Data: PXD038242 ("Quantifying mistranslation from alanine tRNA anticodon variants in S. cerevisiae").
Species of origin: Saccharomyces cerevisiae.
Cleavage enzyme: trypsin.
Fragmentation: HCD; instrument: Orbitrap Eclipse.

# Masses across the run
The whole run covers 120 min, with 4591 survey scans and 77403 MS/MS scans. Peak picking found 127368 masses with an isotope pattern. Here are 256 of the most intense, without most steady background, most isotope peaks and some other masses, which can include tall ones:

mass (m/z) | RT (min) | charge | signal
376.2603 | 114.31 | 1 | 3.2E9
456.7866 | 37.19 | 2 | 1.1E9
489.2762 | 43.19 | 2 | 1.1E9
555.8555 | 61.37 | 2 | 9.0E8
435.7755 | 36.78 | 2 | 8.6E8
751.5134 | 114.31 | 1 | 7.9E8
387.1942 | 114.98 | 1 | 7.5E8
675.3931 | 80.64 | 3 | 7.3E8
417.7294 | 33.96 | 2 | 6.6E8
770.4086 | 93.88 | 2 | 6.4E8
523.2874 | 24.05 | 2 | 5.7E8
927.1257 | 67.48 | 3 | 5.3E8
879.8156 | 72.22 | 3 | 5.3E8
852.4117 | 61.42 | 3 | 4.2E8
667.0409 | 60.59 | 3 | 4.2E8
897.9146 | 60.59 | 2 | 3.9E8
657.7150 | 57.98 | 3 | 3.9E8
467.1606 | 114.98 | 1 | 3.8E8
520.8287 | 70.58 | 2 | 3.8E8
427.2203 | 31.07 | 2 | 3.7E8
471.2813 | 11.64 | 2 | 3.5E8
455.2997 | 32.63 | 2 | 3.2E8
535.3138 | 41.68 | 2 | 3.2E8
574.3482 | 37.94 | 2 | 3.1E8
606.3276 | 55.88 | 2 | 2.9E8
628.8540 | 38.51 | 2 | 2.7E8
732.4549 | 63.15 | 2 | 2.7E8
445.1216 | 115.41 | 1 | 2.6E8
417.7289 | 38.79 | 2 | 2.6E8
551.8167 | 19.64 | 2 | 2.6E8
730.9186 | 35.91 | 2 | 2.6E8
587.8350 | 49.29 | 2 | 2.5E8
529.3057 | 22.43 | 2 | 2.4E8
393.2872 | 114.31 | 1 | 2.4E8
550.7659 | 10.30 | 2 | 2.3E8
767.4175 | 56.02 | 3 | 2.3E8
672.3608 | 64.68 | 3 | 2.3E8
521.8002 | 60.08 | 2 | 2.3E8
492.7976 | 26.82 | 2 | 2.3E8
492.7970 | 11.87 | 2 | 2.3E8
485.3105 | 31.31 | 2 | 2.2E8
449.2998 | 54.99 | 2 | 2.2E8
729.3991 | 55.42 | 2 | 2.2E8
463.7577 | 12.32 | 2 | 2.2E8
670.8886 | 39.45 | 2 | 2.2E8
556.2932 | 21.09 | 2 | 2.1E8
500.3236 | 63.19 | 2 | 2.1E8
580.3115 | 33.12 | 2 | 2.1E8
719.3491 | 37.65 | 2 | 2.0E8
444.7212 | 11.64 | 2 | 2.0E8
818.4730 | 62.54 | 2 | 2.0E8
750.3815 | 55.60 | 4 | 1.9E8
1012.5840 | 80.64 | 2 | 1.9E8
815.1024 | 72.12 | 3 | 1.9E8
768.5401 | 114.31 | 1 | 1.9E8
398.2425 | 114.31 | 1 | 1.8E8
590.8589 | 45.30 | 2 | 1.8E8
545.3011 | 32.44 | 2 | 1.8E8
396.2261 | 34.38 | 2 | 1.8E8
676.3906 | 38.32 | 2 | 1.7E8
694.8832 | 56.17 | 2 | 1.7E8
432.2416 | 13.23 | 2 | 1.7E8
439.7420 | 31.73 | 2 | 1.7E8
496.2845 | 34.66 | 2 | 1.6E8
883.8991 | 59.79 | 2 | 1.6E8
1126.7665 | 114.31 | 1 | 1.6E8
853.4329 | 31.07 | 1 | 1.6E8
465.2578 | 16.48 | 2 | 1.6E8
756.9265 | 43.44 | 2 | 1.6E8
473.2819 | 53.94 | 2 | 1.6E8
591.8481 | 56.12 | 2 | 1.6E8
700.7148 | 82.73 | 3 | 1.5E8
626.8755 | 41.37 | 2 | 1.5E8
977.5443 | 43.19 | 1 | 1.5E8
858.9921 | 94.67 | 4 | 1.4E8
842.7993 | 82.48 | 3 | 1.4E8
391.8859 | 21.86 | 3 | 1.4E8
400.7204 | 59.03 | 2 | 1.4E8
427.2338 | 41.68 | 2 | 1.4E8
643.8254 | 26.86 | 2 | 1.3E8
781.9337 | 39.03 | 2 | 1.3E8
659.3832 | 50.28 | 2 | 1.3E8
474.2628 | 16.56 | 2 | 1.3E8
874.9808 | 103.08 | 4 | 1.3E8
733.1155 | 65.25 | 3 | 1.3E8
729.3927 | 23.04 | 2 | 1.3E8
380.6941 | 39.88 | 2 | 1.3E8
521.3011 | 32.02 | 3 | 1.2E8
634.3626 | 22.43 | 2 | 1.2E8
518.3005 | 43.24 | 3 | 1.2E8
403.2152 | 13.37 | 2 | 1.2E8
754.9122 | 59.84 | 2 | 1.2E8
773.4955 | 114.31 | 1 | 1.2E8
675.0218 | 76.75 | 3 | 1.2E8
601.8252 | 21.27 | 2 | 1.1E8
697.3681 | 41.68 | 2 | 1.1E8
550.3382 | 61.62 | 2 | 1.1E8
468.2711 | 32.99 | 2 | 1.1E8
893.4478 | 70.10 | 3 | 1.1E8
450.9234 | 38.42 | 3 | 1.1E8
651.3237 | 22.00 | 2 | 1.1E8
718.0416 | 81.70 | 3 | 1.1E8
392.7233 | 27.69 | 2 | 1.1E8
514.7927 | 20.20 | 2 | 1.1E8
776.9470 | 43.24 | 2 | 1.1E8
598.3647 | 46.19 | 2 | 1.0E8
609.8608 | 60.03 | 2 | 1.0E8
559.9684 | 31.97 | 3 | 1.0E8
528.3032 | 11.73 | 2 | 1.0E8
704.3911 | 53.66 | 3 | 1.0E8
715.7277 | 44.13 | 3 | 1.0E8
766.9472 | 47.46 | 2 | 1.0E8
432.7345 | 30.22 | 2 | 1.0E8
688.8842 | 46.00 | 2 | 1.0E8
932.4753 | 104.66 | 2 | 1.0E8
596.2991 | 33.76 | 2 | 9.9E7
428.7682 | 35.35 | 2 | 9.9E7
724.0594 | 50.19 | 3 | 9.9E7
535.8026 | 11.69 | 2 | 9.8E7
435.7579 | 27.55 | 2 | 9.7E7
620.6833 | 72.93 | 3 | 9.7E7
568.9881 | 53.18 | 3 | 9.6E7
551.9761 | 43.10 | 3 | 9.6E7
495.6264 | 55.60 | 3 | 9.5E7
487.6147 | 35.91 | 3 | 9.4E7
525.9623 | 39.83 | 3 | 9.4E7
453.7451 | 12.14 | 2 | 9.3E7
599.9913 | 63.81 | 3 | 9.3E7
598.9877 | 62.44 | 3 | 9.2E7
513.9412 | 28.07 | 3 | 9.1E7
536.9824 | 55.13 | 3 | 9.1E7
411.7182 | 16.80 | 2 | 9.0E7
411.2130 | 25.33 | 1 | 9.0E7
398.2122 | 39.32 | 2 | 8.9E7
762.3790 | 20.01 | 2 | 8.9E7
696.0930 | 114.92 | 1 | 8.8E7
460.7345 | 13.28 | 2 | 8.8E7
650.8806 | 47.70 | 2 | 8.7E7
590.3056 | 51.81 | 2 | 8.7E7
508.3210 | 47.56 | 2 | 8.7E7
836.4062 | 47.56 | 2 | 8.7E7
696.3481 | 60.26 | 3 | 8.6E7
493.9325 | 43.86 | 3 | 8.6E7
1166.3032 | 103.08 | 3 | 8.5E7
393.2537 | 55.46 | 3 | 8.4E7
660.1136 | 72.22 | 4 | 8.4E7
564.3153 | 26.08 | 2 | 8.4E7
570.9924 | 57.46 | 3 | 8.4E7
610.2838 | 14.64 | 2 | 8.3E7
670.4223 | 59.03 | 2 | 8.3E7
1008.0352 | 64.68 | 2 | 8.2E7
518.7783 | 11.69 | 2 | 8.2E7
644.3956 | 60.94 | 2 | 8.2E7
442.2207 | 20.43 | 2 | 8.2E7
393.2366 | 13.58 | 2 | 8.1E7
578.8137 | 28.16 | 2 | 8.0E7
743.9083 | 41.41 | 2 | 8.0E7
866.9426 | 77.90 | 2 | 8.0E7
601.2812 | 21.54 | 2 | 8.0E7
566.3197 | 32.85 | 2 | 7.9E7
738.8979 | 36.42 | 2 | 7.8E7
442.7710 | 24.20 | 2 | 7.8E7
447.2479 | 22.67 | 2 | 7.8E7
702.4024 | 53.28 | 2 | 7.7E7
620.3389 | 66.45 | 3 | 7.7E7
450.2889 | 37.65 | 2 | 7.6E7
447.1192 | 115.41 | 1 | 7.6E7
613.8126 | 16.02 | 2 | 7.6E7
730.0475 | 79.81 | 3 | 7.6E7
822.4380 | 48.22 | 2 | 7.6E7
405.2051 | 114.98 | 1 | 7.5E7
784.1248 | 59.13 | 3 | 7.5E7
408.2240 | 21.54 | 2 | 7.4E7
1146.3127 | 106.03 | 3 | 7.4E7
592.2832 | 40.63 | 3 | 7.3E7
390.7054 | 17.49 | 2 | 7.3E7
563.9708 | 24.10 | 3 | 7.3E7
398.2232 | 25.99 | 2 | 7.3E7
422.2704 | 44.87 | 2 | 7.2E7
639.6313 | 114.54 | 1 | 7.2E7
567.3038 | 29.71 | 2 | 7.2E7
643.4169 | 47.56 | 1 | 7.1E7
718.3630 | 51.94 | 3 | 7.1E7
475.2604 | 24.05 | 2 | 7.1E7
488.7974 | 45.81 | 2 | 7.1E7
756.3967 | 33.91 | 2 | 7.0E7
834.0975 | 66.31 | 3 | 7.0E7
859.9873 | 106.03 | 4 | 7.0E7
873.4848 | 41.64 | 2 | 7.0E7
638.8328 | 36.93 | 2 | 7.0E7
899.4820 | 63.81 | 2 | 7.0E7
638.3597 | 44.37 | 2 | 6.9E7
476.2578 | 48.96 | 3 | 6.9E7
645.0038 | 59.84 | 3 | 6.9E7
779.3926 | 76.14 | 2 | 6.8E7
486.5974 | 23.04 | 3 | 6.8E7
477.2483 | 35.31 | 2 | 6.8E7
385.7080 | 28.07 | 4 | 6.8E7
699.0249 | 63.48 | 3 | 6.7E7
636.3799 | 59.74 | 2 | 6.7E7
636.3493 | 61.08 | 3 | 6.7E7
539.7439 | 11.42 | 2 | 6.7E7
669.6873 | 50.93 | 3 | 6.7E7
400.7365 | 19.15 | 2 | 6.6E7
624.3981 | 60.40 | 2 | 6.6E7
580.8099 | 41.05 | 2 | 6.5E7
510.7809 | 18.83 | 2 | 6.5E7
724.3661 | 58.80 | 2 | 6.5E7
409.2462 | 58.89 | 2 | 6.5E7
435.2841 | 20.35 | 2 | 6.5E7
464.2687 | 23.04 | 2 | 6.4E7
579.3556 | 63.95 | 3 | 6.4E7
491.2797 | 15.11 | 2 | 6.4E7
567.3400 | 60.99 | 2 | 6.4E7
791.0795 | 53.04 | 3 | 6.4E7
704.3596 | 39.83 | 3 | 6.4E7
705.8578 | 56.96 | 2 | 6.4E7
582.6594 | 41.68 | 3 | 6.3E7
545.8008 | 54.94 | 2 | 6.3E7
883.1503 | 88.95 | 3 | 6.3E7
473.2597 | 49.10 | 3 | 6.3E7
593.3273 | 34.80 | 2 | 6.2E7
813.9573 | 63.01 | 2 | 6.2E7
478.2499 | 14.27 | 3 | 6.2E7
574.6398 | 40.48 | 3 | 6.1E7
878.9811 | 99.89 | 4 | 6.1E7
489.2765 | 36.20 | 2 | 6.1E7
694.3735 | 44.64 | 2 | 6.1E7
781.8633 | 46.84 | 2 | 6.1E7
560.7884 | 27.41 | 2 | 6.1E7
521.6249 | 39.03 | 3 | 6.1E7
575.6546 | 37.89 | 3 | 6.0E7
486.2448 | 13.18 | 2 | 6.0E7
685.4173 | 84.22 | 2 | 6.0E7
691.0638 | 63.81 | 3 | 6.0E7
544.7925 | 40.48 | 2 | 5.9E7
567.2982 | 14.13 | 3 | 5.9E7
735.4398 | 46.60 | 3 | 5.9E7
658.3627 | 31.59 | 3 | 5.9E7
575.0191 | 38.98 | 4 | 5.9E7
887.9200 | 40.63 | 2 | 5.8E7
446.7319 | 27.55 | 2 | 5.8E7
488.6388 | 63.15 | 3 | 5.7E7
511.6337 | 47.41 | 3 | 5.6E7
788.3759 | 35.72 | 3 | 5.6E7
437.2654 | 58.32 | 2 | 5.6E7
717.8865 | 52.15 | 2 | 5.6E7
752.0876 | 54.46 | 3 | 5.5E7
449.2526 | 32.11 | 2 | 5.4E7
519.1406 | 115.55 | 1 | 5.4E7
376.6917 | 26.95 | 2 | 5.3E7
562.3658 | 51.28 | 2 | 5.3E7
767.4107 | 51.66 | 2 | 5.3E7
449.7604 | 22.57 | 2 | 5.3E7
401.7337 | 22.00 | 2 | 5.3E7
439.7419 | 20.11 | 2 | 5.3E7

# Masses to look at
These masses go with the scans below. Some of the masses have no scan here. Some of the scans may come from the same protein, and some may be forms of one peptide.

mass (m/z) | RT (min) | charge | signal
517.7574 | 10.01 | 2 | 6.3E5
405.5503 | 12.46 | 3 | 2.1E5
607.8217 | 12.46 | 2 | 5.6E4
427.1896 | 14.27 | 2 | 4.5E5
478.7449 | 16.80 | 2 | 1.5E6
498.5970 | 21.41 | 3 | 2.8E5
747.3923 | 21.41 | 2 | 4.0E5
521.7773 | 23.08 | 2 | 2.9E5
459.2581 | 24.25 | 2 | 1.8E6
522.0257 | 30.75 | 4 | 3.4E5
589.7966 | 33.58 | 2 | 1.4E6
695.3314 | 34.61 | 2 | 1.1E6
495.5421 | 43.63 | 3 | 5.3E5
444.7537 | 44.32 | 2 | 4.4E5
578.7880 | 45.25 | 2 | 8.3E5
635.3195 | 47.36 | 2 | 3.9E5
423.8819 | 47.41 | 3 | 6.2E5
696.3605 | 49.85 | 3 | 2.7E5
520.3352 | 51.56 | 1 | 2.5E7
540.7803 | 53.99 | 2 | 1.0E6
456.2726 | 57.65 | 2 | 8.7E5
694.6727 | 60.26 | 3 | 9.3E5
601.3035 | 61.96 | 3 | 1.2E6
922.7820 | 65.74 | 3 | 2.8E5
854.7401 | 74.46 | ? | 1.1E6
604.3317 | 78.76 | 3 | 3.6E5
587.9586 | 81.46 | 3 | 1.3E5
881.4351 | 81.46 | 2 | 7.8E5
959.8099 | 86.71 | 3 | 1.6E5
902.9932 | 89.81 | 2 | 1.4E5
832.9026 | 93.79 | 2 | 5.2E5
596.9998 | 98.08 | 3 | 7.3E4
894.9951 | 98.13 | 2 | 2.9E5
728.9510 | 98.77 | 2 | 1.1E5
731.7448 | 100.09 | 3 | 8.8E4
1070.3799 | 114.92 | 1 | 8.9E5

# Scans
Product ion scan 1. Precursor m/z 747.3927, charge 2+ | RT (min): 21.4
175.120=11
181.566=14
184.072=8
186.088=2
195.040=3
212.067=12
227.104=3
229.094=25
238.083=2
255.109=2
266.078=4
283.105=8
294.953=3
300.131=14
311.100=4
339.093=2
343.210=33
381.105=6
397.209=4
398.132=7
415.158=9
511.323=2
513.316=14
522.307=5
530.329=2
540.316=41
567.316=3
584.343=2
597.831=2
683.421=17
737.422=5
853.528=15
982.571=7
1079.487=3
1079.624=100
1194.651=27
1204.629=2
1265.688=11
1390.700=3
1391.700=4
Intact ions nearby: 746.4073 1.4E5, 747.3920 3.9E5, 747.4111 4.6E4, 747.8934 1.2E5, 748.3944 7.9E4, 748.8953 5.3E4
Labelled peaks:
175.120 y1 +R
343.210 y3 +PA
513.316 y4 +K(ac)
683.421 y5 +K(ac)
853.528 y6 +K(ac)
982.571 y7 +E
1079.624 y8 +P
540.316 y8 2+
1194.651 y9 +D
597.831 y9 2+
1265.688 y10 +A
229.094 b2 +NN
300.131 b3 +A
415.158 b4 +D
212.067 b2-NH3
283.105 b3-NH3
398.132 b4-NH3
186.088 internal-NA
227.104 internal-PE
397.209 internal-PEK(ac)
511.323 internal-K(ac)K(ac)K(ac)
567.316 internal-PEK(ac)K(ac)
737.422 internal-PEK(ac)K(ac)K(ac)
Proposed peptides: {"NNADPEK(ac)K(ac)K(ac)PAR": "high"}

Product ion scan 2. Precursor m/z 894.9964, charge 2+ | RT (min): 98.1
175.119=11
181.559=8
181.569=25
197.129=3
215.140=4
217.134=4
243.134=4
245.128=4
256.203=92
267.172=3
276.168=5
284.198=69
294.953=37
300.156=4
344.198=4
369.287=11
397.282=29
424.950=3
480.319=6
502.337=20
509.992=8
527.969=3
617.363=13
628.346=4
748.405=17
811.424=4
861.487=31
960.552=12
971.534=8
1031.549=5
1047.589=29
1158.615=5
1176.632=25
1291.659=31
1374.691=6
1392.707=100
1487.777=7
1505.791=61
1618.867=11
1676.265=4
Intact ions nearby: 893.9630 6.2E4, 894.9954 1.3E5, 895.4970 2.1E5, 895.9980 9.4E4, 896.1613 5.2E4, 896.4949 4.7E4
Labelled peaks:
175.119 y1 +R
276.168 y2 +T
502.337 y4 +LL
617.363 y5 +D
748.405 y6 +M
861.487 y7 +L
960.552 y8 +V
1047.589 y9 +S
1176.632 y10 +E
1291.659 y11 +D
1392.707 y12 +T
1505.791 y13 +I
1618.867 y14 +L
284.198 b2 +K(ac)L
397.282 b3 +I
1158.615 y10-H2O
1374.691 y12-H2O
1487.777 y13-H2O
267.172 b2-NH3
480.319 b4-H2O
811.424 b7-H2O
256.203 a2
369.287 a3
197.129 internal-IT-H2O
215.140 internal-IT
344.198 internal-VLM
Proposed peptides: {"K(ac)LITDESVLMDLLTR": "very high"}

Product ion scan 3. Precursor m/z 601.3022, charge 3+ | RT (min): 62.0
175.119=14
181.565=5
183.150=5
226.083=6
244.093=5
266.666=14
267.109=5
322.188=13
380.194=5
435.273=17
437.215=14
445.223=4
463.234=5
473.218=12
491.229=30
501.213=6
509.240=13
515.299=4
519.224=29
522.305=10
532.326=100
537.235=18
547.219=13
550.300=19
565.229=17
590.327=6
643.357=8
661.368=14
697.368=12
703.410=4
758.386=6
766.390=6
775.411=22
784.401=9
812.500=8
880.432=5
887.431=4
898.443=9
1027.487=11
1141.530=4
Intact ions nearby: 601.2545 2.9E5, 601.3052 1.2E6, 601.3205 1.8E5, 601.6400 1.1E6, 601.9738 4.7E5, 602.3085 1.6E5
Labelled peaks:
175.119 y1 +R
322.188 y2 +F
435.273 y3 +L
532.326 y4 +P
266.666 y4 2+
661.368 y5 +E
775.411 y6 +N
437.215 b4
550.300 b5 +I
697.368 b6 +F
784.401 b7 +S
898.443 b8 +N
1027.487 b9 +E
1141.530 b10 +N
515.299 y4-NH3
643.357 y5-H2O
758.386 y6-NH3
887.431 y7-NH3
766.390 b7-H2O
880.432 b8-H2O
522.305 a5
226.083 internal-NE-H2O
244.093 internal-NE
267.109 internal-EH
380.194 internal-IEH
Proposed peptides: {"GIEHIFSNENEPLFR": "very high"}

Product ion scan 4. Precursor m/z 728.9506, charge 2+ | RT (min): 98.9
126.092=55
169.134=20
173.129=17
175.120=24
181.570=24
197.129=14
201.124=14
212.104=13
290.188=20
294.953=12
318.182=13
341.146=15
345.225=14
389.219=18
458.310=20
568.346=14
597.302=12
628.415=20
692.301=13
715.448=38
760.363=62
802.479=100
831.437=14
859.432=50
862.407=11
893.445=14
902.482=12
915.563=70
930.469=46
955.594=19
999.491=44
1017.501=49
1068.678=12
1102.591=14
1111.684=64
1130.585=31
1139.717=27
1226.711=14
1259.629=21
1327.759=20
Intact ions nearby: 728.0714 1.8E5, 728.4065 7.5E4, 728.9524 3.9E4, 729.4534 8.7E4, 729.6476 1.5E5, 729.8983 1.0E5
Labelled peaks:
175.120 y1 +R
955.594 y8
1068.678 y9 +I
1139.717 y10 +A
318.182 b2 +K(ac)F
389.219 b3 +A
290.188 a2
126.092 immonium K(ac)-NH3
Proposed peptides: {"K(ac)FAIEAIIK(ac)AIR": "low"}

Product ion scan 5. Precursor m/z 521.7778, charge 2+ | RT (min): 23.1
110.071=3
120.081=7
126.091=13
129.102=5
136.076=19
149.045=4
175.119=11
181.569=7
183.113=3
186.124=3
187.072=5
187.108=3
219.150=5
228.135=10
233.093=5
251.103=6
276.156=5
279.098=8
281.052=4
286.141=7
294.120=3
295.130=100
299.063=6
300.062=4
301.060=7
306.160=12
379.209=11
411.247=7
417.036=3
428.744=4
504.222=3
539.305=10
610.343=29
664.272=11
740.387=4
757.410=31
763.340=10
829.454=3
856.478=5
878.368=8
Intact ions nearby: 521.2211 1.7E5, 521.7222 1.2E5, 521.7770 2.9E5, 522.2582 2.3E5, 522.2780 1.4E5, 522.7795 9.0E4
Labelled peaks:
175.119 y1 +R
411.247 y3 +HV
539.305 y4 +Q
610.343 y5 +A
757.410 y6 +F
379.209 y6 2+
856.478 y7 +V
428.744 y7 2+
187.072 b2 +AD
286.141 b3 +V
740.387 y6-NH3
110.071 immonium H
120.081 immonium F
Proposed peptides: {"ADVFAQHVR": "very high"}

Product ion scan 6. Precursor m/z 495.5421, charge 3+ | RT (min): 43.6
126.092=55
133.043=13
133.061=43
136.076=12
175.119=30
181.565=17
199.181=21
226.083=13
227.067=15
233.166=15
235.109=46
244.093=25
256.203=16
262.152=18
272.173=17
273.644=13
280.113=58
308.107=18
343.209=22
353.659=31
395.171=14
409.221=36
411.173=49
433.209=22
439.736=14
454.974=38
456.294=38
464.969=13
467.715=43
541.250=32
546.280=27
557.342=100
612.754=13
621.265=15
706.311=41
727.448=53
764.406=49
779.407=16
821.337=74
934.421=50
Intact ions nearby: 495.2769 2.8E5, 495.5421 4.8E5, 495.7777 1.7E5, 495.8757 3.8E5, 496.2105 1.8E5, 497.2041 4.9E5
Labelled peaks:
175.119 y1 +R
262.152 y2 +S
409.221 y3 +F
546.280 y4 +H
273.644 y4 2+
706.311 y5 +C(cam)
353.659 y5 2+
821.337 y6 +D
411.173 y6 2+
934.421 y7 +L
467.715 y7 2+
541.250 y8 2+ +F
621.265 y9 2+ +C(cam)
244.093 b2 +DQ
612.754 y9-NH3 2+
226.083 b2-H2O
227.067 b2-NH3
235.109 internal-FS
280.113 internal-C(cam)F-CO
308.107 internal-C(cam)F
133.043 immonium C(cam)
Proposed peptides: {"DQC(cam)FLDC(cam)HFSR": "very high"}

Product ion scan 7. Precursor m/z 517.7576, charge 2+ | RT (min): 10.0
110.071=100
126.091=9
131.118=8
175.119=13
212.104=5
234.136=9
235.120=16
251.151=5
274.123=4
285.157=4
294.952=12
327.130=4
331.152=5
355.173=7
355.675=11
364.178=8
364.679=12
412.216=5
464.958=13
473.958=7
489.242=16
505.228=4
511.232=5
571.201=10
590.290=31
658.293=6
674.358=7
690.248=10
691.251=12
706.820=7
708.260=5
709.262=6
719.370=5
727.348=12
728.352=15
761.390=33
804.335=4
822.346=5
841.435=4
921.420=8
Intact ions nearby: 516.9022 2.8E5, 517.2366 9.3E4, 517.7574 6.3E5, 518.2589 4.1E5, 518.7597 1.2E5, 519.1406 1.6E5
Labelled peaks:
175.119 y1 +R
674.358 y5
761.390 y6 +S
921.420 y7 +C(cam)
274.123 b2 +LC(cam)
126.091 immonium K(ac)-NH3
Proposed peptides: {"LC(cam)SSK(ac)QNR": "very high"}
Likely interfering peptide: HPNDEDIHTANER/3 at m/z 516.57, with b2 235.120, y4 489.242, y5 590.290, b6 708.260, y6 727.348

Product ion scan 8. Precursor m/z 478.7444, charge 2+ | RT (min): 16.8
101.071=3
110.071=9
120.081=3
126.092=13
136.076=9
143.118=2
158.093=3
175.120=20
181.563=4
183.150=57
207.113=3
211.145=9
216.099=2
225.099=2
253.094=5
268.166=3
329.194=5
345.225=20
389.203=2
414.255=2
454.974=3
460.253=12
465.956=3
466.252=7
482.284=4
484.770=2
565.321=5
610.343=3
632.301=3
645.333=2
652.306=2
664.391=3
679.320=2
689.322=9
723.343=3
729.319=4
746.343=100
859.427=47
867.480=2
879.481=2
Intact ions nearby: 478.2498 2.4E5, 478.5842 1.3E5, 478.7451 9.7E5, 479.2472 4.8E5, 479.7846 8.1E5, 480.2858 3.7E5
Labelled peaks:
175.120 y1 +R
345.225 y3 +AV
460.253 y4 +D
632.301 y6 +GD
689.322 y7 +G
746.343 y8 +G
859.427 y9 +L
211.145 b2 +PL
268.166 b3 +G
158.093 y1-NH3
729.319 y8-NH3
183.150 a2
Proposed peptides: {"PLGGGDDAVR": "very high"}

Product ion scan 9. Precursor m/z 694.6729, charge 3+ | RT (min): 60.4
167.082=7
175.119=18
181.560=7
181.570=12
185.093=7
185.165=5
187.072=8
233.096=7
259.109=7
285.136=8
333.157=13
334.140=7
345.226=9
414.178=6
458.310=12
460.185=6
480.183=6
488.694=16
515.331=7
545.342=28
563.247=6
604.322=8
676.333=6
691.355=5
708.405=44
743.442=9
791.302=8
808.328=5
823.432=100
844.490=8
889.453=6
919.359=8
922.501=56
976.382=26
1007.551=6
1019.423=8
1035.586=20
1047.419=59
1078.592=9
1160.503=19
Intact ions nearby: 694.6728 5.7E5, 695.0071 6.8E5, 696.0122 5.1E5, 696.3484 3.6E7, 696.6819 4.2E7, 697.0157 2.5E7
Labelled peaks:
175.119 y1 +R
345.226 y2 +K(ac)
458.310 y3 +L
545.342 y4 +S
708.405 y5 +Y
823.432 y6 +D
922.501 y7 +V
1035.586 y8 +L
285.136 b2 +FH
414.178 b3 +E
791.302 b6 +FDD
919.359 b7 +Q
460.185 b7 2+
976.382 b8 +G
488.694 b8 2+
1047.419 b9 +A
1160.503 b10 +L
480.183 b8-NH3 2+
1019.423 a9
Proposed peptides: {"FHEFDDQGALVDYSLK(ac)R": "very high"}

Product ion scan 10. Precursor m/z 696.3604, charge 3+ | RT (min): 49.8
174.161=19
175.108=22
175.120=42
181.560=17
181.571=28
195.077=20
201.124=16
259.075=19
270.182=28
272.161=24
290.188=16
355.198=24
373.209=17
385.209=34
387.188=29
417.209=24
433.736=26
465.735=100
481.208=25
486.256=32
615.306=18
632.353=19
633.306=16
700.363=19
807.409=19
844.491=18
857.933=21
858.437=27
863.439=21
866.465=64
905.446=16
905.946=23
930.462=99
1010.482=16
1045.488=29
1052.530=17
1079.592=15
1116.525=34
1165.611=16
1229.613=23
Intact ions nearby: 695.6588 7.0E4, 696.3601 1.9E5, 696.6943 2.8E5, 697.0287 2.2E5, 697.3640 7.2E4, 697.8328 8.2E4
Labelled peaks:
175.120 y1 +R
417.209 y6 2+
930.462 y7 +P
465.735 y7 2+
1045.488 y8 +D
1116.525 y9 +A
1229.613 y10 +L
615.306 y10 2+
700.363 y11 2+ +K(ac)
807.409 y13 2+ +DV
857.933 y14 2+ +T
373.209 b3 +TTK(ac)
632.353 y5-CH4SO
385.209 y6-CH4SO 2+
866.465 y7-CH4SO
433.736 y7-CH4SO 2+
1052.530 y9-CH4SO
1165.611 y10-CH4SO
355.198 b3-H2O
175.108 a2
270.182 internal-VK(ac)
272.161 internal-TK(ac)
387.188 internal-K(ac)TD
486.256 internal-K(ac)TDV
858.437 y14 2+ 13C
Proposed peptides: {"TTK(ac)TDVK(ac)LADPHM(ox)NFIR": "high"}

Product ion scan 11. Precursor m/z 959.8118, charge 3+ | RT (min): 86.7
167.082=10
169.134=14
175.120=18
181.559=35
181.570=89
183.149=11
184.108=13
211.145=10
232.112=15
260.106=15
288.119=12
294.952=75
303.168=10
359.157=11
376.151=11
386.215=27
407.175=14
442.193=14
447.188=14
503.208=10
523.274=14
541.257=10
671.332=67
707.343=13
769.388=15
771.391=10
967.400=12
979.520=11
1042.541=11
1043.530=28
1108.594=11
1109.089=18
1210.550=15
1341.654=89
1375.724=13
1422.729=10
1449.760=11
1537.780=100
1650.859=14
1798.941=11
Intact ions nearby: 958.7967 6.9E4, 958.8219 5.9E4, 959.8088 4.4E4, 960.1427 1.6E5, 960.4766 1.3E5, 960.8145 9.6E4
Labelled peaks:
175.120 y1 +R
386.215 y3 +PN
523.274 y4 +H
771.391 y6 +TF
1042.541 y8 +K(ac)T
1341.654 y11 +PSD
671.332 y11 2+
1537.780 y13 +PV
769.388 y13 2+
1650.859 y14 +L
260.106 b2 +QM
407.175 b3 +F
967.400 b8
503.208 b4-H2O
232.112 a2
183.149 internal-LP-CO
211.145 internal-LP
376.151 internal-PDY
447.188 internal-PDYA
707.343 internal-PDYALF
Proposed peptides: {"QMFNPDYALFLPVPSDK(ac)TTFHPNR": "high"}

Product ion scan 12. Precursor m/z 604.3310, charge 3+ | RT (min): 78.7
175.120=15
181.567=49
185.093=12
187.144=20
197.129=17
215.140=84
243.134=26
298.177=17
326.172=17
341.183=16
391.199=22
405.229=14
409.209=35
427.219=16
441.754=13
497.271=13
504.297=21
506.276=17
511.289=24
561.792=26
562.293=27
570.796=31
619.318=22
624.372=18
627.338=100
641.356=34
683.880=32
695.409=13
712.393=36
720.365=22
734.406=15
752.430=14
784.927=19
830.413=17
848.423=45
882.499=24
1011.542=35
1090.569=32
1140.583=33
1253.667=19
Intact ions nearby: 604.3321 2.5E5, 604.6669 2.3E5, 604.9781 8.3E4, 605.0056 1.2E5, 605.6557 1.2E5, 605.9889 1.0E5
Labelled peaks:
175.120 y1 +R
405.229 y3 +VM
504.297 y4 +V
641.356 y5 +H
712.393 y6 +A
882.499 y7 +K(ac)
441.754 y7 2+
1011.542 y8 +E
506.276 y8 2+
1140.583 y9 +E
570.796 y9 2+
1253.667 y10 +L
627.338 y10 2+
683.880 y11 2+ +I
734.406 y12 2+ +T
784.927 y13 2+ +T
243.134 b2 +EL
497.271 y8-H2O 2+
561.792 y9-H2O 2+
326.172 b3-H2O
427.219 b4-H2O
215.140 a2
562.293 y9-H2O 2+ 13C
Proposed peptides: {"ELTTILEEK(ac)AHVVMR": "very high"}

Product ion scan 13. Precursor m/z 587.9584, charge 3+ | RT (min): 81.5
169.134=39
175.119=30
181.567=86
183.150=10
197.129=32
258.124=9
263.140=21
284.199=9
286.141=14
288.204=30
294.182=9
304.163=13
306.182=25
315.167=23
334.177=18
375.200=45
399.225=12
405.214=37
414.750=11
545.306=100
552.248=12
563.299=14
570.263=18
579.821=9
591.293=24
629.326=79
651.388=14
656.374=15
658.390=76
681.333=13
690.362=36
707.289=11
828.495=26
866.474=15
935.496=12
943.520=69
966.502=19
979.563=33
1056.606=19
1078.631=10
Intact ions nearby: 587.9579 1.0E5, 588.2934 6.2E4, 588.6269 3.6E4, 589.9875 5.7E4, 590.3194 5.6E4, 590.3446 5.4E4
Labelled peaks:
175.119 y1 +R
288.204 y2 +I
629.326 y5 +PED
315.167 y5 2+
707.289 b6
258.124 y4-NH3 2+
Proposed peptides: {"EIDSDFLEAIPEDIR": "high"}

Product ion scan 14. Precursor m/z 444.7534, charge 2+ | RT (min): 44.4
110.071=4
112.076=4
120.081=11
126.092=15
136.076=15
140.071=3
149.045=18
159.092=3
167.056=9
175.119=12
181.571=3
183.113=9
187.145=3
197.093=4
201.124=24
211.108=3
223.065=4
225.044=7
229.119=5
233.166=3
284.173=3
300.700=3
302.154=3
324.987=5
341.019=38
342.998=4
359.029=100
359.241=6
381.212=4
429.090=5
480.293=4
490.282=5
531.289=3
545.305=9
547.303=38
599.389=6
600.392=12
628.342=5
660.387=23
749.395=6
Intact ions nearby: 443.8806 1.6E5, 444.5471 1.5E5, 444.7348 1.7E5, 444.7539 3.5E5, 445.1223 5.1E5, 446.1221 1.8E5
Labelled peaks:
175.119 y1 +R
359.241 y3 +LA
490.282 y4 +M
547.303 y5 +G
660.387 y6 +I
229.119 b2 +EV
211.108 b2-H2O
381.212 b4-H2O
201.124 a2
302.154 internal-IGM
Proposed peptides: {"EVIGMLAR": "high"}

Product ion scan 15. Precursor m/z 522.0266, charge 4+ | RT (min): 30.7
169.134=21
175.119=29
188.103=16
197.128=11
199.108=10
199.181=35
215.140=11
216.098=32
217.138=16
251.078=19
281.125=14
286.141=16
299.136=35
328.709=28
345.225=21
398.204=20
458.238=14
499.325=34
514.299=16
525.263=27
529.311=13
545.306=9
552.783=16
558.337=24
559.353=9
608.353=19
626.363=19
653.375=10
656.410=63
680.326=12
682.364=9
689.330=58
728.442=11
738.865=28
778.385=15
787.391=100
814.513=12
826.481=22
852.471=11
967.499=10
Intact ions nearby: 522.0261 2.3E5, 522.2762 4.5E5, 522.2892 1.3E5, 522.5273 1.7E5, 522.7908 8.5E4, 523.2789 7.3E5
Labelled peaks:
175.119 y1 +R
345.225 y2 +K(ac)
545.306 y4 +EA
682.364 y5 +H
852.471 y6 +K(ac)
967.499 y7 +D
552.783 y8 2+ +H
689.330 y11 2+ +GTD
738.865 y12 2+ +V
787.391 y13 2+ +P
525.263 y13 3+
680.326 y11-H2O 2+
778.385 y13-H2O 2+
199.181 a2
169.134 internal-PV-CO
197.128 internal-PV
286.141 internal-DK(ac)
Proposed peptides: {"LLDK(ac)PVGTDHDK(ac)HEAK(ac)R": "high"}

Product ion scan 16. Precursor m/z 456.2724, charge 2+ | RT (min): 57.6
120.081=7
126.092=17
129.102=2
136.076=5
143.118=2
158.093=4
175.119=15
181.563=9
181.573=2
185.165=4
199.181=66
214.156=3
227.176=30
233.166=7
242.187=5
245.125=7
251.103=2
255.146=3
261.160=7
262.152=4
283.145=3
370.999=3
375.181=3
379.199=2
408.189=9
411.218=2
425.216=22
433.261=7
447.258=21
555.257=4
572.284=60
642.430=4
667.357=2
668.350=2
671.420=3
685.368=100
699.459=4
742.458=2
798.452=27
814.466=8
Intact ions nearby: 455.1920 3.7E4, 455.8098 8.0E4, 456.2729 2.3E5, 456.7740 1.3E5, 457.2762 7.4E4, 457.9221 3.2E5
Labelled peaks:
175.119 y1 +R
262.152 y2 +S
425.216 y3 +Y
572.284 y4 +F
685.368 y5 +I
798.452 y6 +L
227.176 b2 +IL
158.093 y1-NH3
245.125 y2-NH3
408.189 y3-NH3
555.257 y4-NH3
667.357 y5-H2O
199.181 a2
233.166 internal-IF-CO
251.103 internal-YS
261.160 internal-IF
120.081 immonium F
136.076 immonium Y
Proposed peptides: {"ILIFYSR": "very high"}

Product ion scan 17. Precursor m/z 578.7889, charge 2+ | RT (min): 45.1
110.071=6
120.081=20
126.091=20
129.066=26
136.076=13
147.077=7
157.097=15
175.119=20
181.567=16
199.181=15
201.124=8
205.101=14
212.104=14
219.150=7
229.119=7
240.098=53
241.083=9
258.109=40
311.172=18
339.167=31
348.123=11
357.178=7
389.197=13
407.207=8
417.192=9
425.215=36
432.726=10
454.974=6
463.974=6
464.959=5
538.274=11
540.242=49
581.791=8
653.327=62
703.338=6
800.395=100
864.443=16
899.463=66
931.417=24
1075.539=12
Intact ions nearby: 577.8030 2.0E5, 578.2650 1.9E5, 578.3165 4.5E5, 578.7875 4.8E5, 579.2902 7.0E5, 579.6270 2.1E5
Labelled peaks:
175.119 y1 +R
425.215 y3 +SY
540.242 y4 +D
653.327 y5 +L
800.395 y6 +F
899.463 y7 +V
258.109 b2 +EQ
357.178 b3 +V
407.207 y3-H2O
240.098 b2-H2O
241.083 b2-NH3
339.167 b3-H2O
201.124 internal-LD-CO
229.119 internal-LD
120.081 immonium F
136.076 immonium Y
Proposed peptides: {"EQVFLDSYR": "very high"}

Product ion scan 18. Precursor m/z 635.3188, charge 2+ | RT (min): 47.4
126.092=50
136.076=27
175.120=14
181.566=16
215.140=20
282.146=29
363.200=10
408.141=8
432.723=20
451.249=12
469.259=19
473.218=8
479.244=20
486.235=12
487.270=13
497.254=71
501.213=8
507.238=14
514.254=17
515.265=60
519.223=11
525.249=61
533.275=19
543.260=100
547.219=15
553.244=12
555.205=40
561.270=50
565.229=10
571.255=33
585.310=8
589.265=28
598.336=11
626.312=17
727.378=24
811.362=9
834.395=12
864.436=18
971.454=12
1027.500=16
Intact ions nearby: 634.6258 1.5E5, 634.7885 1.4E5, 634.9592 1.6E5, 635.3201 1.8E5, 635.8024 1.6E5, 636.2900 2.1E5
Labelled peaks:
175.120 y1 +R
598.336 y4 +LFY
727.378 y5 +E
864.436 y6 +H
432.723 y6 2+
1027.500 y7 +Y
514.254 y7 2+
543.260 b4
525.249 b4-H2O
215.140 a2
515.265 a4
626.312 p-H2O 2+
136.076 immonium Y
Proposed peptides: {"EIYHELFYR": "very high"}

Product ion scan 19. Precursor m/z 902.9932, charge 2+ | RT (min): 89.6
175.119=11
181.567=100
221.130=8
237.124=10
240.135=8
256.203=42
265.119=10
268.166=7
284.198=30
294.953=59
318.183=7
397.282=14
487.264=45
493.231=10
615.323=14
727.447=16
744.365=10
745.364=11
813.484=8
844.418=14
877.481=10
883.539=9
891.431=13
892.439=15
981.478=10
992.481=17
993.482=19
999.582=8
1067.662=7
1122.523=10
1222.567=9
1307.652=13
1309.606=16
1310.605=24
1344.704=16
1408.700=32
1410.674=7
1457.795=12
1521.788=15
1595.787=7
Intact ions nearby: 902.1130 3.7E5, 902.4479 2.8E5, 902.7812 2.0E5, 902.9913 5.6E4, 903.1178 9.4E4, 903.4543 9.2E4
Relative to scan 2, the neutral mass is about 15.99 Da heavier. Recurring here: scan 2's b2, b3 and y1. Shifted by that mass: that scan's y7 to 877.481, y11 to 1307.652, y12 to 1408.700, y13 to 1521.788.
Labelled peaks:
175.119 y1 +R
877.481 y7
1307.652 y11
1408.700 y12 +T
1521.788 y13 +I
284.198 b2 +K(ac)L
397.282 b3 +I
813.484 y7-CH4SO
999.582 y9-CH4SO
1344.704 y12-CH4SO
1457.795 y13-CH4SO
256.203 a2
Proposed peptides: {"K(ac)LITDESVLM(ox)DLLTR": "high"}

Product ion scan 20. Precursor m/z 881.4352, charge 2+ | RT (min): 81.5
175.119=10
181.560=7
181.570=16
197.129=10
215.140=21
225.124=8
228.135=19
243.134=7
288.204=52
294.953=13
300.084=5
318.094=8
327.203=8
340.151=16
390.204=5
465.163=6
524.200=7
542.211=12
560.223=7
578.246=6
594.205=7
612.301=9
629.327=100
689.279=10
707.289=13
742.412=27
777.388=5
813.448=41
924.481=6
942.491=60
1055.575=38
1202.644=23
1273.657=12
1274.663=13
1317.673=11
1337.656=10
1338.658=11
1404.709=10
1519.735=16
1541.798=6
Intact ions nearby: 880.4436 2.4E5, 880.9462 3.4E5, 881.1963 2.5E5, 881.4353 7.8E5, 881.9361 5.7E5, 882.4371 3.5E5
The same neutral mass as scan 13, in a different charge state and at about the same time. Shared peaks include scan 13's b6, y1, y2 and y5.
Labelled peaks:
175.119 y1 +R
288.204 y2 +I
629.327 y5 +PED
742.412 y6 +I
813.448 y7 +A
942.491 y8 +E
1055.575 y9 +L
1202.644 y10 +F
1317.673 y11 +D
1404.709 y12 +S
1519.735 y13 +D
243.134 b2 +EI
560.223 b5 +DSD
707.289 b6 +F
612.301 y5-NH3
924.481 y8-H2O
225.124 b2-H2O
340.151 b3-H2O
542.211 b5-H2O
689.279 b6-H2O
215.140 a2
300.084 internal-DSD-H2O
318.094 internal-DSD
390.204 internal-FLE
465.163 internal-DSDF
Proposed peptides: {"EIDSDFLEAIPEDIR": "very high"}

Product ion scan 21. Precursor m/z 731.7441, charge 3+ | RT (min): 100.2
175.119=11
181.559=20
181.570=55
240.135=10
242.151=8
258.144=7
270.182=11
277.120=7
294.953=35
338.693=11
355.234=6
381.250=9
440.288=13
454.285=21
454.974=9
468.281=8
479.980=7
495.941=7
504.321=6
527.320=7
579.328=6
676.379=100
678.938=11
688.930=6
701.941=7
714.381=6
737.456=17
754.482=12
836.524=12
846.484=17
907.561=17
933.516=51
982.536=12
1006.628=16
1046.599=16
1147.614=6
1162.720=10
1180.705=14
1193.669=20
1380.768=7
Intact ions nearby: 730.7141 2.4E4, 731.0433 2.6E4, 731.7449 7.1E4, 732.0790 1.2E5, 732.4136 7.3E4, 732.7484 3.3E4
Labelled peaks:
175.119 y1 +R
579.328 y4 +YIQ
676.379 y5 +P
338.693 y5 2+
846.484 y6 +K(ac)
933.516 y7 +S
1046.599 y8 +I
1193.669 y9 +F
242.151 b3 +AGI
1147.614 b11
982.536 b10-H2O
240.135 internal-K(ac)S-H2O
258.144 internal-K(ac)S
468.281 internal-ISK(ac)P
Proposed peptides: {"AGIASLMK(ac)SVFISK(ac)PYIQR": "low"}

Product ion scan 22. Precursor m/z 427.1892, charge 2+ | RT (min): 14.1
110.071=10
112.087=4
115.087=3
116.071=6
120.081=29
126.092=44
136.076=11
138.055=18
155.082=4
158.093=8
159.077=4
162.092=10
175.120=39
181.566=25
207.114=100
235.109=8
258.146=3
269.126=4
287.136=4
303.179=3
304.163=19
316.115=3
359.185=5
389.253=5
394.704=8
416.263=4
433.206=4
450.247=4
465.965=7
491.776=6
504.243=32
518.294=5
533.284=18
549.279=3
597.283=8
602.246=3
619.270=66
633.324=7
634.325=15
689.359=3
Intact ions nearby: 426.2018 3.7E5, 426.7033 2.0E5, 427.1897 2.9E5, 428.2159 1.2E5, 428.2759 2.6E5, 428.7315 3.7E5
Labelled peaks:
175.120 y1 +R
304.163 y2 +E
433.206 y3 +E
504.243 y4 +A
619.270 y5 +D
235.109 b2 +SF
158.093 y1-NH3
287.136 y2-NH3
602.246 y5-NH3
207.114 a2
316.115 internal-DAE
112.087 immonium R-NH3
120.081 immonium F
Proposed peptides: {"SFDAEER": "very high"}

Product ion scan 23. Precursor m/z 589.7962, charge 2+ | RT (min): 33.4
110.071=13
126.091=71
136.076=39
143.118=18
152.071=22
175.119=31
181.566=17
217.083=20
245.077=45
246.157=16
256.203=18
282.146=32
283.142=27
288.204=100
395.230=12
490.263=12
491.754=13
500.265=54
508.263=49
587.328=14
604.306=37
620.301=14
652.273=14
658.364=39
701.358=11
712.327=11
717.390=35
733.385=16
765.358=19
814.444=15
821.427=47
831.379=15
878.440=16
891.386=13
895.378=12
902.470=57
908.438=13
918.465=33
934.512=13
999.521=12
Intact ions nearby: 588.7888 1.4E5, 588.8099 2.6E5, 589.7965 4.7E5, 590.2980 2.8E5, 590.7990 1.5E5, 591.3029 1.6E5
Labelled peaks:
175.119 y1 +R
246.157 y2 +A
587.328 y5 +NNI
658.364 y6 +A
821.427 y7 +Y
934.512 y8 +L
245.077 b2 +DE
217.083 a2
136.076 immonium Y
Proposed peptides: {"DELYANNIAR": "very high"}

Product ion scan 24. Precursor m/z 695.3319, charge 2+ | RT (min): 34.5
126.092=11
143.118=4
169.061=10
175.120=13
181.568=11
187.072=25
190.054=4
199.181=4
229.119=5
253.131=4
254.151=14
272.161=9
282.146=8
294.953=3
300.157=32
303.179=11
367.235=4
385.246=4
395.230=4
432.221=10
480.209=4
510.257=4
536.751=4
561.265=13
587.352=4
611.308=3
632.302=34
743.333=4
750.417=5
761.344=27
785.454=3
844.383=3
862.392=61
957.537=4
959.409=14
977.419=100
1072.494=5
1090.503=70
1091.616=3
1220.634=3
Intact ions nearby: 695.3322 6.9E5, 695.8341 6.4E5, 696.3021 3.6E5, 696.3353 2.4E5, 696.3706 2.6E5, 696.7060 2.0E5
Labelled peaks:
175.120 y1 +R
303.179 y2 +Q
432.221 y3 +E
561.265 y4 +E
632.302 y5 +A
761.344 y6 +E
862.392 y7 +T
977.419 y8 +D
1090.503 y9 +L
187.072 b2 +EG
300.157 b3 +I
743.333 y6-H2O
844.383 y7-H2O
959.409 y8-H2O
480.209 y8-H2O 2+
1072.494 y9-H2O
536.751 y9-H2O 2+
169.061 b2-H2O
282.146 b3-H2O
395.230 b4-H2O
510.257 b5-H2O
611.308 b6-H2O
272.161 a3
229.119 internal-LD
Proposed peptides: {"EGILDTEAEEQR": "very high"}

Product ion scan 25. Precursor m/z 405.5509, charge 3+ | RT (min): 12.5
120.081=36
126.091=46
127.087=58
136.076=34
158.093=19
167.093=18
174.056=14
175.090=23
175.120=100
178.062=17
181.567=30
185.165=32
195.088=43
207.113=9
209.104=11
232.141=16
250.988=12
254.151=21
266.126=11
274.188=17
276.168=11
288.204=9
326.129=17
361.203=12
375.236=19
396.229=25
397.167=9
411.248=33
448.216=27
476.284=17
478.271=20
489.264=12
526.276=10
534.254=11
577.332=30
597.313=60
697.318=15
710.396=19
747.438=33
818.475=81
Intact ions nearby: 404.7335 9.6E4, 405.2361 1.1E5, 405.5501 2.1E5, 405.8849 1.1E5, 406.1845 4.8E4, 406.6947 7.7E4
Labelled peaks:
175.120 y1 +R
274.188 y2 +V
375.236 y3 +T
476.284 y4 +T
577.332 y5 +T
747.438 y6 +K(ac)
818.475 y7 +A
478.271 y8 2+ +H
397.167 b4
158.093 y1-NH3
175.090 a2
266.126 internal-GHA
326.129 internal-MGH
126.091 immonium K(ac)-NH3
Proposed peptides: {"AMGHAK(ac)TTTVR": "very high"}
Likely interfering peptide: VLADHVR/2 at m/z 405.24, with y3 411.248, y4 526.276, y5 597.313, y6 710.396

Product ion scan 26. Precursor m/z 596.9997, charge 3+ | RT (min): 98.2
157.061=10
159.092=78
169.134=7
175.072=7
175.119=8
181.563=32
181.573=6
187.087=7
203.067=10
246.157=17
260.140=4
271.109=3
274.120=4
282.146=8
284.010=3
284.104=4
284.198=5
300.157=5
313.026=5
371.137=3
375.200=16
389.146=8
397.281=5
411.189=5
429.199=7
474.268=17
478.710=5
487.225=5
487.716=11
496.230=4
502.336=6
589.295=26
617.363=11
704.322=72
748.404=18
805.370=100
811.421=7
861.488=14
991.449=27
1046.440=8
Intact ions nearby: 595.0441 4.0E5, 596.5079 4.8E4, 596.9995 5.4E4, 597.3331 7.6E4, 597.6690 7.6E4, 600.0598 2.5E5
Same neutral mass as scan 2, in a different charge state and at about the same time. Shared peaks include scan 2's b2, b3, y1, y4, y5, y6 and y7.
Labelled peaks:
175.119 y1 +R
502.336 y4 +LLT
617.363 y5 +D
748.404 y6 +M
861.488 y7 +L
284.198 b2 +K(ac)L
397.281 b3 +I
811.421 b7-H2O
Proposed peptides: {"K(ac)LITDESVLMDLLTR": "high"}

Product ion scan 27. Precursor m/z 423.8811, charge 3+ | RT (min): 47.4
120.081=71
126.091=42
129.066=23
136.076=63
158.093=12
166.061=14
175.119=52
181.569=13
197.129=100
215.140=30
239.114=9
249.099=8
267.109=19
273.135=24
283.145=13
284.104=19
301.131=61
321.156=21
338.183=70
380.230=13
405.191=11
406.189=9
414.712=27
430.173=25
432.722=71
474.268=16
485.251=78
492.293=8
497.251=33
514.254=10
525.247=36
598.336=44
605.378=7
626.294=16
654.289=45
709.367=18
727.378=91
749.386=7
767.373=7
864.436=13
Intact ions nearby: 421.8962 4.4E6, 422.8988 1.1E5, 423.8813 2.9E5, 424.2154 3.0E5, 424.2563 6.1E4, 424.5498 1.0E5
Same neutral mass as scan 18, at another charge and at about the same time. The peaks in common include scan 18's y1, y4, y5, y6, y6 2+ and y7 2+.
Labelled peaks:
175.119 y1 +R
338.183 y2 +Y
485.251 y3 +F
598.336 y4 +L
727.378 y5 +E
864.436 y6 +H
432.722 y6 2+
514.254 y7 2+ +Y
158.093 y1-NH3
321.156 y2-NH3
709.367 y5-H2O
525.247 b4-H2O
654.289 b5-H2O
767.373 b6-H2O
215.140 a2
239.114 internal-HE-CO
249.099 internal-HE-H2O
267.109 internal-HE
273.135 internal-YH-CO
301.131 internal-YH
430.173 internal-YHE
120.081 immonium F
136.076 immonium Y
Proposed peptides: {"EIYHELFYR": "very high"}

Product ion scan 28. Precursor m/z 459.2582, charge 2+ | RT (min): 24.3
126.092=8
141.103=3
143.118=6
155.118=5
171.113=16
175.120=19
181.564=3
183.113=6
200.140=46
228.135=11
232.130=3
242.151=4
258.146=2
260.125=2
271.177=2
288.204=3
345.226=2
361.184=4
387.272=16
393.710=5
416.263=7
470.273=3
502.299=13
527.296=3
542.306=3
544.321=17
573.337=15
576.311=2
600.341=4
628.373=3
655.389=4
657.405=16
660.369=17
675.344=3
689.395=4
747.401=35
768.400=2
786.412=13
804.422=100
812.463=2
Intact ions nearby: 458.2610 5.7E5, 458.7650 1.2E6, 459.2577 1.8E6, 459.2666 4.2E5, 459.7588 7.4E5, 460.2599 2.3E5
Labelled peaks:
175.120 y1 +R
288.204 y2 +I
387.272 y3 +V
502.299 y4 +D
573.337 y5 +A
660.369 y6 +S
747.401 y7 +S
804.422 y8 +G
171.113 b2 +IG
258.146 b3 +S
271.177 y2-NH3
786.412 y8-H2O
393.710 y8-H2O 2+
143.118 a2
Proposed peptides: {"IGSSADVIR": "very high"}

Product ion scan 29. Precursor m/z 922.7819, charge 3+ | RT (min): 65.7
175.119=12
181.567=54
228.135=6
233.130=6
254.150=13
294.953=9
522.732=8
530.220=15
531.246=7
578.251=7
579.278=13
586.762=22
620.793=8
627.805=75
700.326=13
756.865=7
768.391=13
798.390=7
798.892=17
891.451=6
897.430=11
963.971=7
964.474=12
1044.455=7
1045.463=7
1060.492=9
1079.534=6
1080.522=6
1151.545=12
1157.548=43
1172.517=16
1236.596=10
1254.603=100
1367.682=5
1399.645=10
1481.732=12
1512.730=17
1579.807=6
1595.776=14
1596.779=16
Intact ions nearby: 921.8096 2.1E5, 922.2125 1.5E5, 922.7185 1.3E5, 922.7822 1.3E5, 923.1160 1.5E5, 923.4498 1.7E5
Labelled peaks:
175.119 y1 +R
768.391 y6
897.430 y7 +E
1060.492 y8 +Y
1157.548 y9 +P
579.278 y9 2+
1254.603 y10 +P
627.805 y10 2+
1367.682 y11 +L
1481.732 y12 +N
1044.455 b9
522.732 b9 2+
1172.517 b10 +Q
586.762 b10 2+
1399.645 b12 +LN
700.326 b12 2+
1512.730 b13 +L
756.865 b13 2+
1236.596 y10-H2O
578.251 b10-NH3 2+
228.135 internal-LN
1045.463 b9 13C
Proposed peptides: {"LPSSHTC(cam)FNQLNLPPYESYETLR": "high"}

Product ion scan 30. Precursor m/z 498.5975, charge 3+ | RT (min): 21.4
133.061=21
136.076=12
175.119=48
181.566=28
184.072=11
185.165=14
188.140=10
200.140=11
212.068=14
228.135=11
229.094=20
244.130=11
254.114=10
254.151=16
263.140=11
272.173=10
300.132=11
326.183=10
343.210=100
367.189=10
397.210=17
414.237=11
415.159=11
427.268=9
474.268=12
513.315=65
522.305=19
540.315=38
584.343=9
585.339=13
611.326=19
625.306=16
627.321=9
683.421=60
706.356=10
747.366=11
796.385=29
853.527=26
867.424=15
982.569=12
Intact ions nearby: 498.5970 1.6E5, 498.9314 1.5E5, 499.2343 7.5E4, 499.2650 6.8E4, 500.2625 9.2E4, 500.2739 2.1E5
The same neutral mass as scan 1, at another charge and at about the same time. Recurring here: that scan's b4, y1, y3, y4, y5, y6, y7 and y8 2+.
Labelled peaks:
175.119 y1 +R
343.210 y3 +PA
513.315 y4 +K(ac)
683.421 y5 +K(ac)
853.527 y6 +K(ac)
427.268 y6 2+
982.569 y7 +E
540.315 y8 2+ +P
229.094 b2 +NN
300.132 b3 +A
415.159 b4 +D
326.183 y3-NH3
212.068 b2-NH3
397.210 internal-PEK(ac)
Proposed peptides: {"NNADPEK(ac)K(ac)K(ac)PAR": "high"}

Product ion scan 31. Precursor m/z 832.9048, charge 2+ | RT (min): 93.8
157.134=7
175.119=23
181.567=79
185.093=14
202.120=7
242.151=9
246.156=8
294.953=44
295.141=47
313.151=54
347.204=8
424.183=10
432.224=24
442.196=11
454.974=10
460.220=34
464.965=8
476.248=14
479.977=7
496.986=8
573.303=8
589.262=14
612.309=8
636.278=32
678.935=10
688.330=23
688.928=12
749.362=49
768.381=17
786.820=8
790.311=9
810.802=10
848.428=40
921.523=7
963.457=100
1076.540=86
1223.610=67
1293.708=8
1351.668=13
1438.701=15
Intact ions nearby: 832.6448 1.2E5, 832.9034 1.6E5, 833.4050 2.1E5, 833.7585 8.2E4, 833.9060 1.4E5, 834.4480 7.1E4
Labelled peaks:
175.119 y1 +R
246.156 y2 +A
347.204 y3 +T
476.248 y4 +E
636.278 y5 +C(cam)
749.362 y6 +L
848.428 y7 +V
963.457 y8 +D
1076.540 y9 +I
1223.610 y10 +F
612.309 y10 2+
1351.668 y11 +Q
1438.701 y12 +S
768.381 y13 2+ +P
442.196 b4
589.262 b5 +F
424.183 b4-H2O
185.093 internal-PS
295.141 internal-PSQ-H2O
313.151 internal-PSQ
460.220 internal-PSQF
573.303 internal-PSQFI
688.330 internal-PSQFID
Proposed peptides: {"(ac)-SPSQFIDVLC(cam)ETAR": "high"}

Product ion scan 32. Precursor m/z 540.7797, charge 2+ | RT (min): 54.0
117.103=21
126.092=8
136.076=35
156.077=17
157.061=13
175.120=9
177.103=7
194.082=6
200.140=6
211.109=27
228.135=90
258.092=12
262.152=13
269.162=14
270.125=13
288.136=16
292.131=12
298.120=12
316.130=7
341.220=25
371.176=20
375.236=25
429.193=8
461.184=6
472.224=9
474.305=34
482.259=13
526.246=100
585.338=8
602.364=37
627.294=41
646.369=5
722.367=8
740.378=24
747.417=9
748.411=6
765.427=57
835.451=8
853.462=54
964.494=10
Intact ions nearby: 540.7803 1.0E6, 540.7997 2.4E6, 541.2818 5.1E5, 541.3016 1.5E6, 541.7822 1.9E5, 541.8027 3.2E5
Labelled peaks:
175.120 y1 +R
262.152 y2 +S
375.236 y3 +L
474.305 y4 +V
602.364 y5 +Q
765.427 y6 +Y
316.130 b2 +EW
585.338 y5-NH3
747.417 y6-H2O
298.120 b2-H2O
461.184 b3-H2O
288.136 a2
341.220 internal-QVL
136.076 immonium Y
Proposed peptides: {"EWYQVLSR": "very high"}

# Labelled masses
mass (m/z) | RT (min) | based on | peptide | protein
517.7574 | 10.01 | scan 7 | LC(cam)SSK(ac)QNR | TOM1
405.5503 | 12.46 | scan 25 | AMGHAK(ac)TTTVR | TOM1
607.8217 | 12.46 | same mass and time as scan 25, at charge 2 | AMGHAK(ac)TTTVR | TOM1
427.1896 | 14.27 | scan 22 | SFDAEER | TOM1
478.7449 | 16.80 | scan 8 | PLGGGDDAVR | TOM1
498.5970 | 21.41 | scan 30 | NNADPEK(ac)K(ac)K(ac)PAR | TOM1
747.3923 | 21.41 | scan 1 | NNADPEK(ac)K(ac)K(ac)PAR | TOM1
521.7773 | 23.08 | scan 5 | ADVFAQHVR | TOM1
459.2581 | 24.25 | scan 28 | IGSSADVIR | TOM1
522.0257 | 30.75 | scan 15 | LLDK(ac)PVGTDHDK(ac)HEAK(ac)R | TOM1
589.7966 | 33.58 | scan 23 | DELYANNIAR | TOM1
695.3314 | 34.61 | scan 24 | EGILDTEAEEQR | TOM1
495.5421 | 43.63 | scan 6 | DQC(cam)FLDC(cam)HFSR | TOM1
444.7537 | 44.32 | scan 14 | EVIGMLAR | TOM1
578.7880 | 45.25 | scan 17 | EQVFLDSYR | TOM1
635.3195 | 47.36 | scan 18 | EIYHELFYR | TOM1
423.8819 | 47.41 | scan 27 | EIYHELFYR | TOM1
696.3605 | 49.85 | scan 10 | TTK(ac)TDVK(ac)LADPHM(ox)NFIR | TOM1
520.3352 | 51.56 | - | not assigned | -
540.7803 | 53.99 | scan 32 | EWYQVLSR | TOM1
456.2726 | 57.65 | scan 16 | ILIFYSR | TOM1
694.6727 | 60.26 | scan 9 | FHEFDDQGALVDYSLK(ac)R | TOM1
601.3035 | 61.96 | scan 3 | GIEHIFSNENEPLFR | TOM1
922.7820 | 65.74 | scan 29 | LPSSHTC(cam)FNQLNLPPYESYETLR | TOM1
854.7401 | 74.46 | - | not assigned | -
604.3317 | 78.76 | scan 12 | ELTTILEEK(ac)AHVVMR | TOM1
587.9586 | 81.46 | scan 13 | EIDSDFLEAIPEDIR | TOM1
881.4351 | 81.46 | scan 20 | EIDSDFLEAIPEDIR | TOM1
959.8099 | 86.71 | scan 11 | QMFNPDYALFLPVPSDK(ac)TTFHPNR | TOM1
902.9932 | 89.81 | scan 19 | K(ac)LITDESVLM(ox)DLLTR | TOM1
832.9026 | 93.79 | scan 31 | (ac)-SPSQFIDVLC(cam)ETAR | TOM1
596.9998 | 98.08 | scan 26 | K(ac)LITDESVLMDLLTR | TOM1
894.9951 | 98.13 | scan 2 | K(ac)LITDESVLMDLLTR | TOM1
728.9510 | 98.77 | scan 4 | K(ac)FAIEAIIK(ac)AIR (only a guess) | TOM1, if the peptide is right
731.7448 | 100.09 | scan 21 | AGIASLMK(ac)SVFISK(ac)PYIQR (only a guess) | TOM1, if the peptide is right
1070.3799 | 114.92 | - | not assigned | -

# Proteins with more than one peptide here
- Scans 1, 2, 3, 5, 6, 7, 8, 9, 10, 11, 12, 13, 14, 15, 16, 17, 18, 19, 20, 22, 23, 24, 25, 26, 27, 28, 29, 30, 31 and 32: 25 peptides of E3 ubiquitin-protein ligase TOM1 (TOM1, Q03280). These scans cover residues 1459-1475, 1532-1587, 1705-1721, 1723-1730, 1745-1761, 2113-2127, 2347-2355, 2373-2399, 2404-2412, 2437-2448, 2477-2493, 2525-2535, 2608-2622, 2918-2926, 2959-2990, 3015-3025, 3181-3187 and 3229-3251 of its 3268 residues. Scans 4 and 21 may belong here too.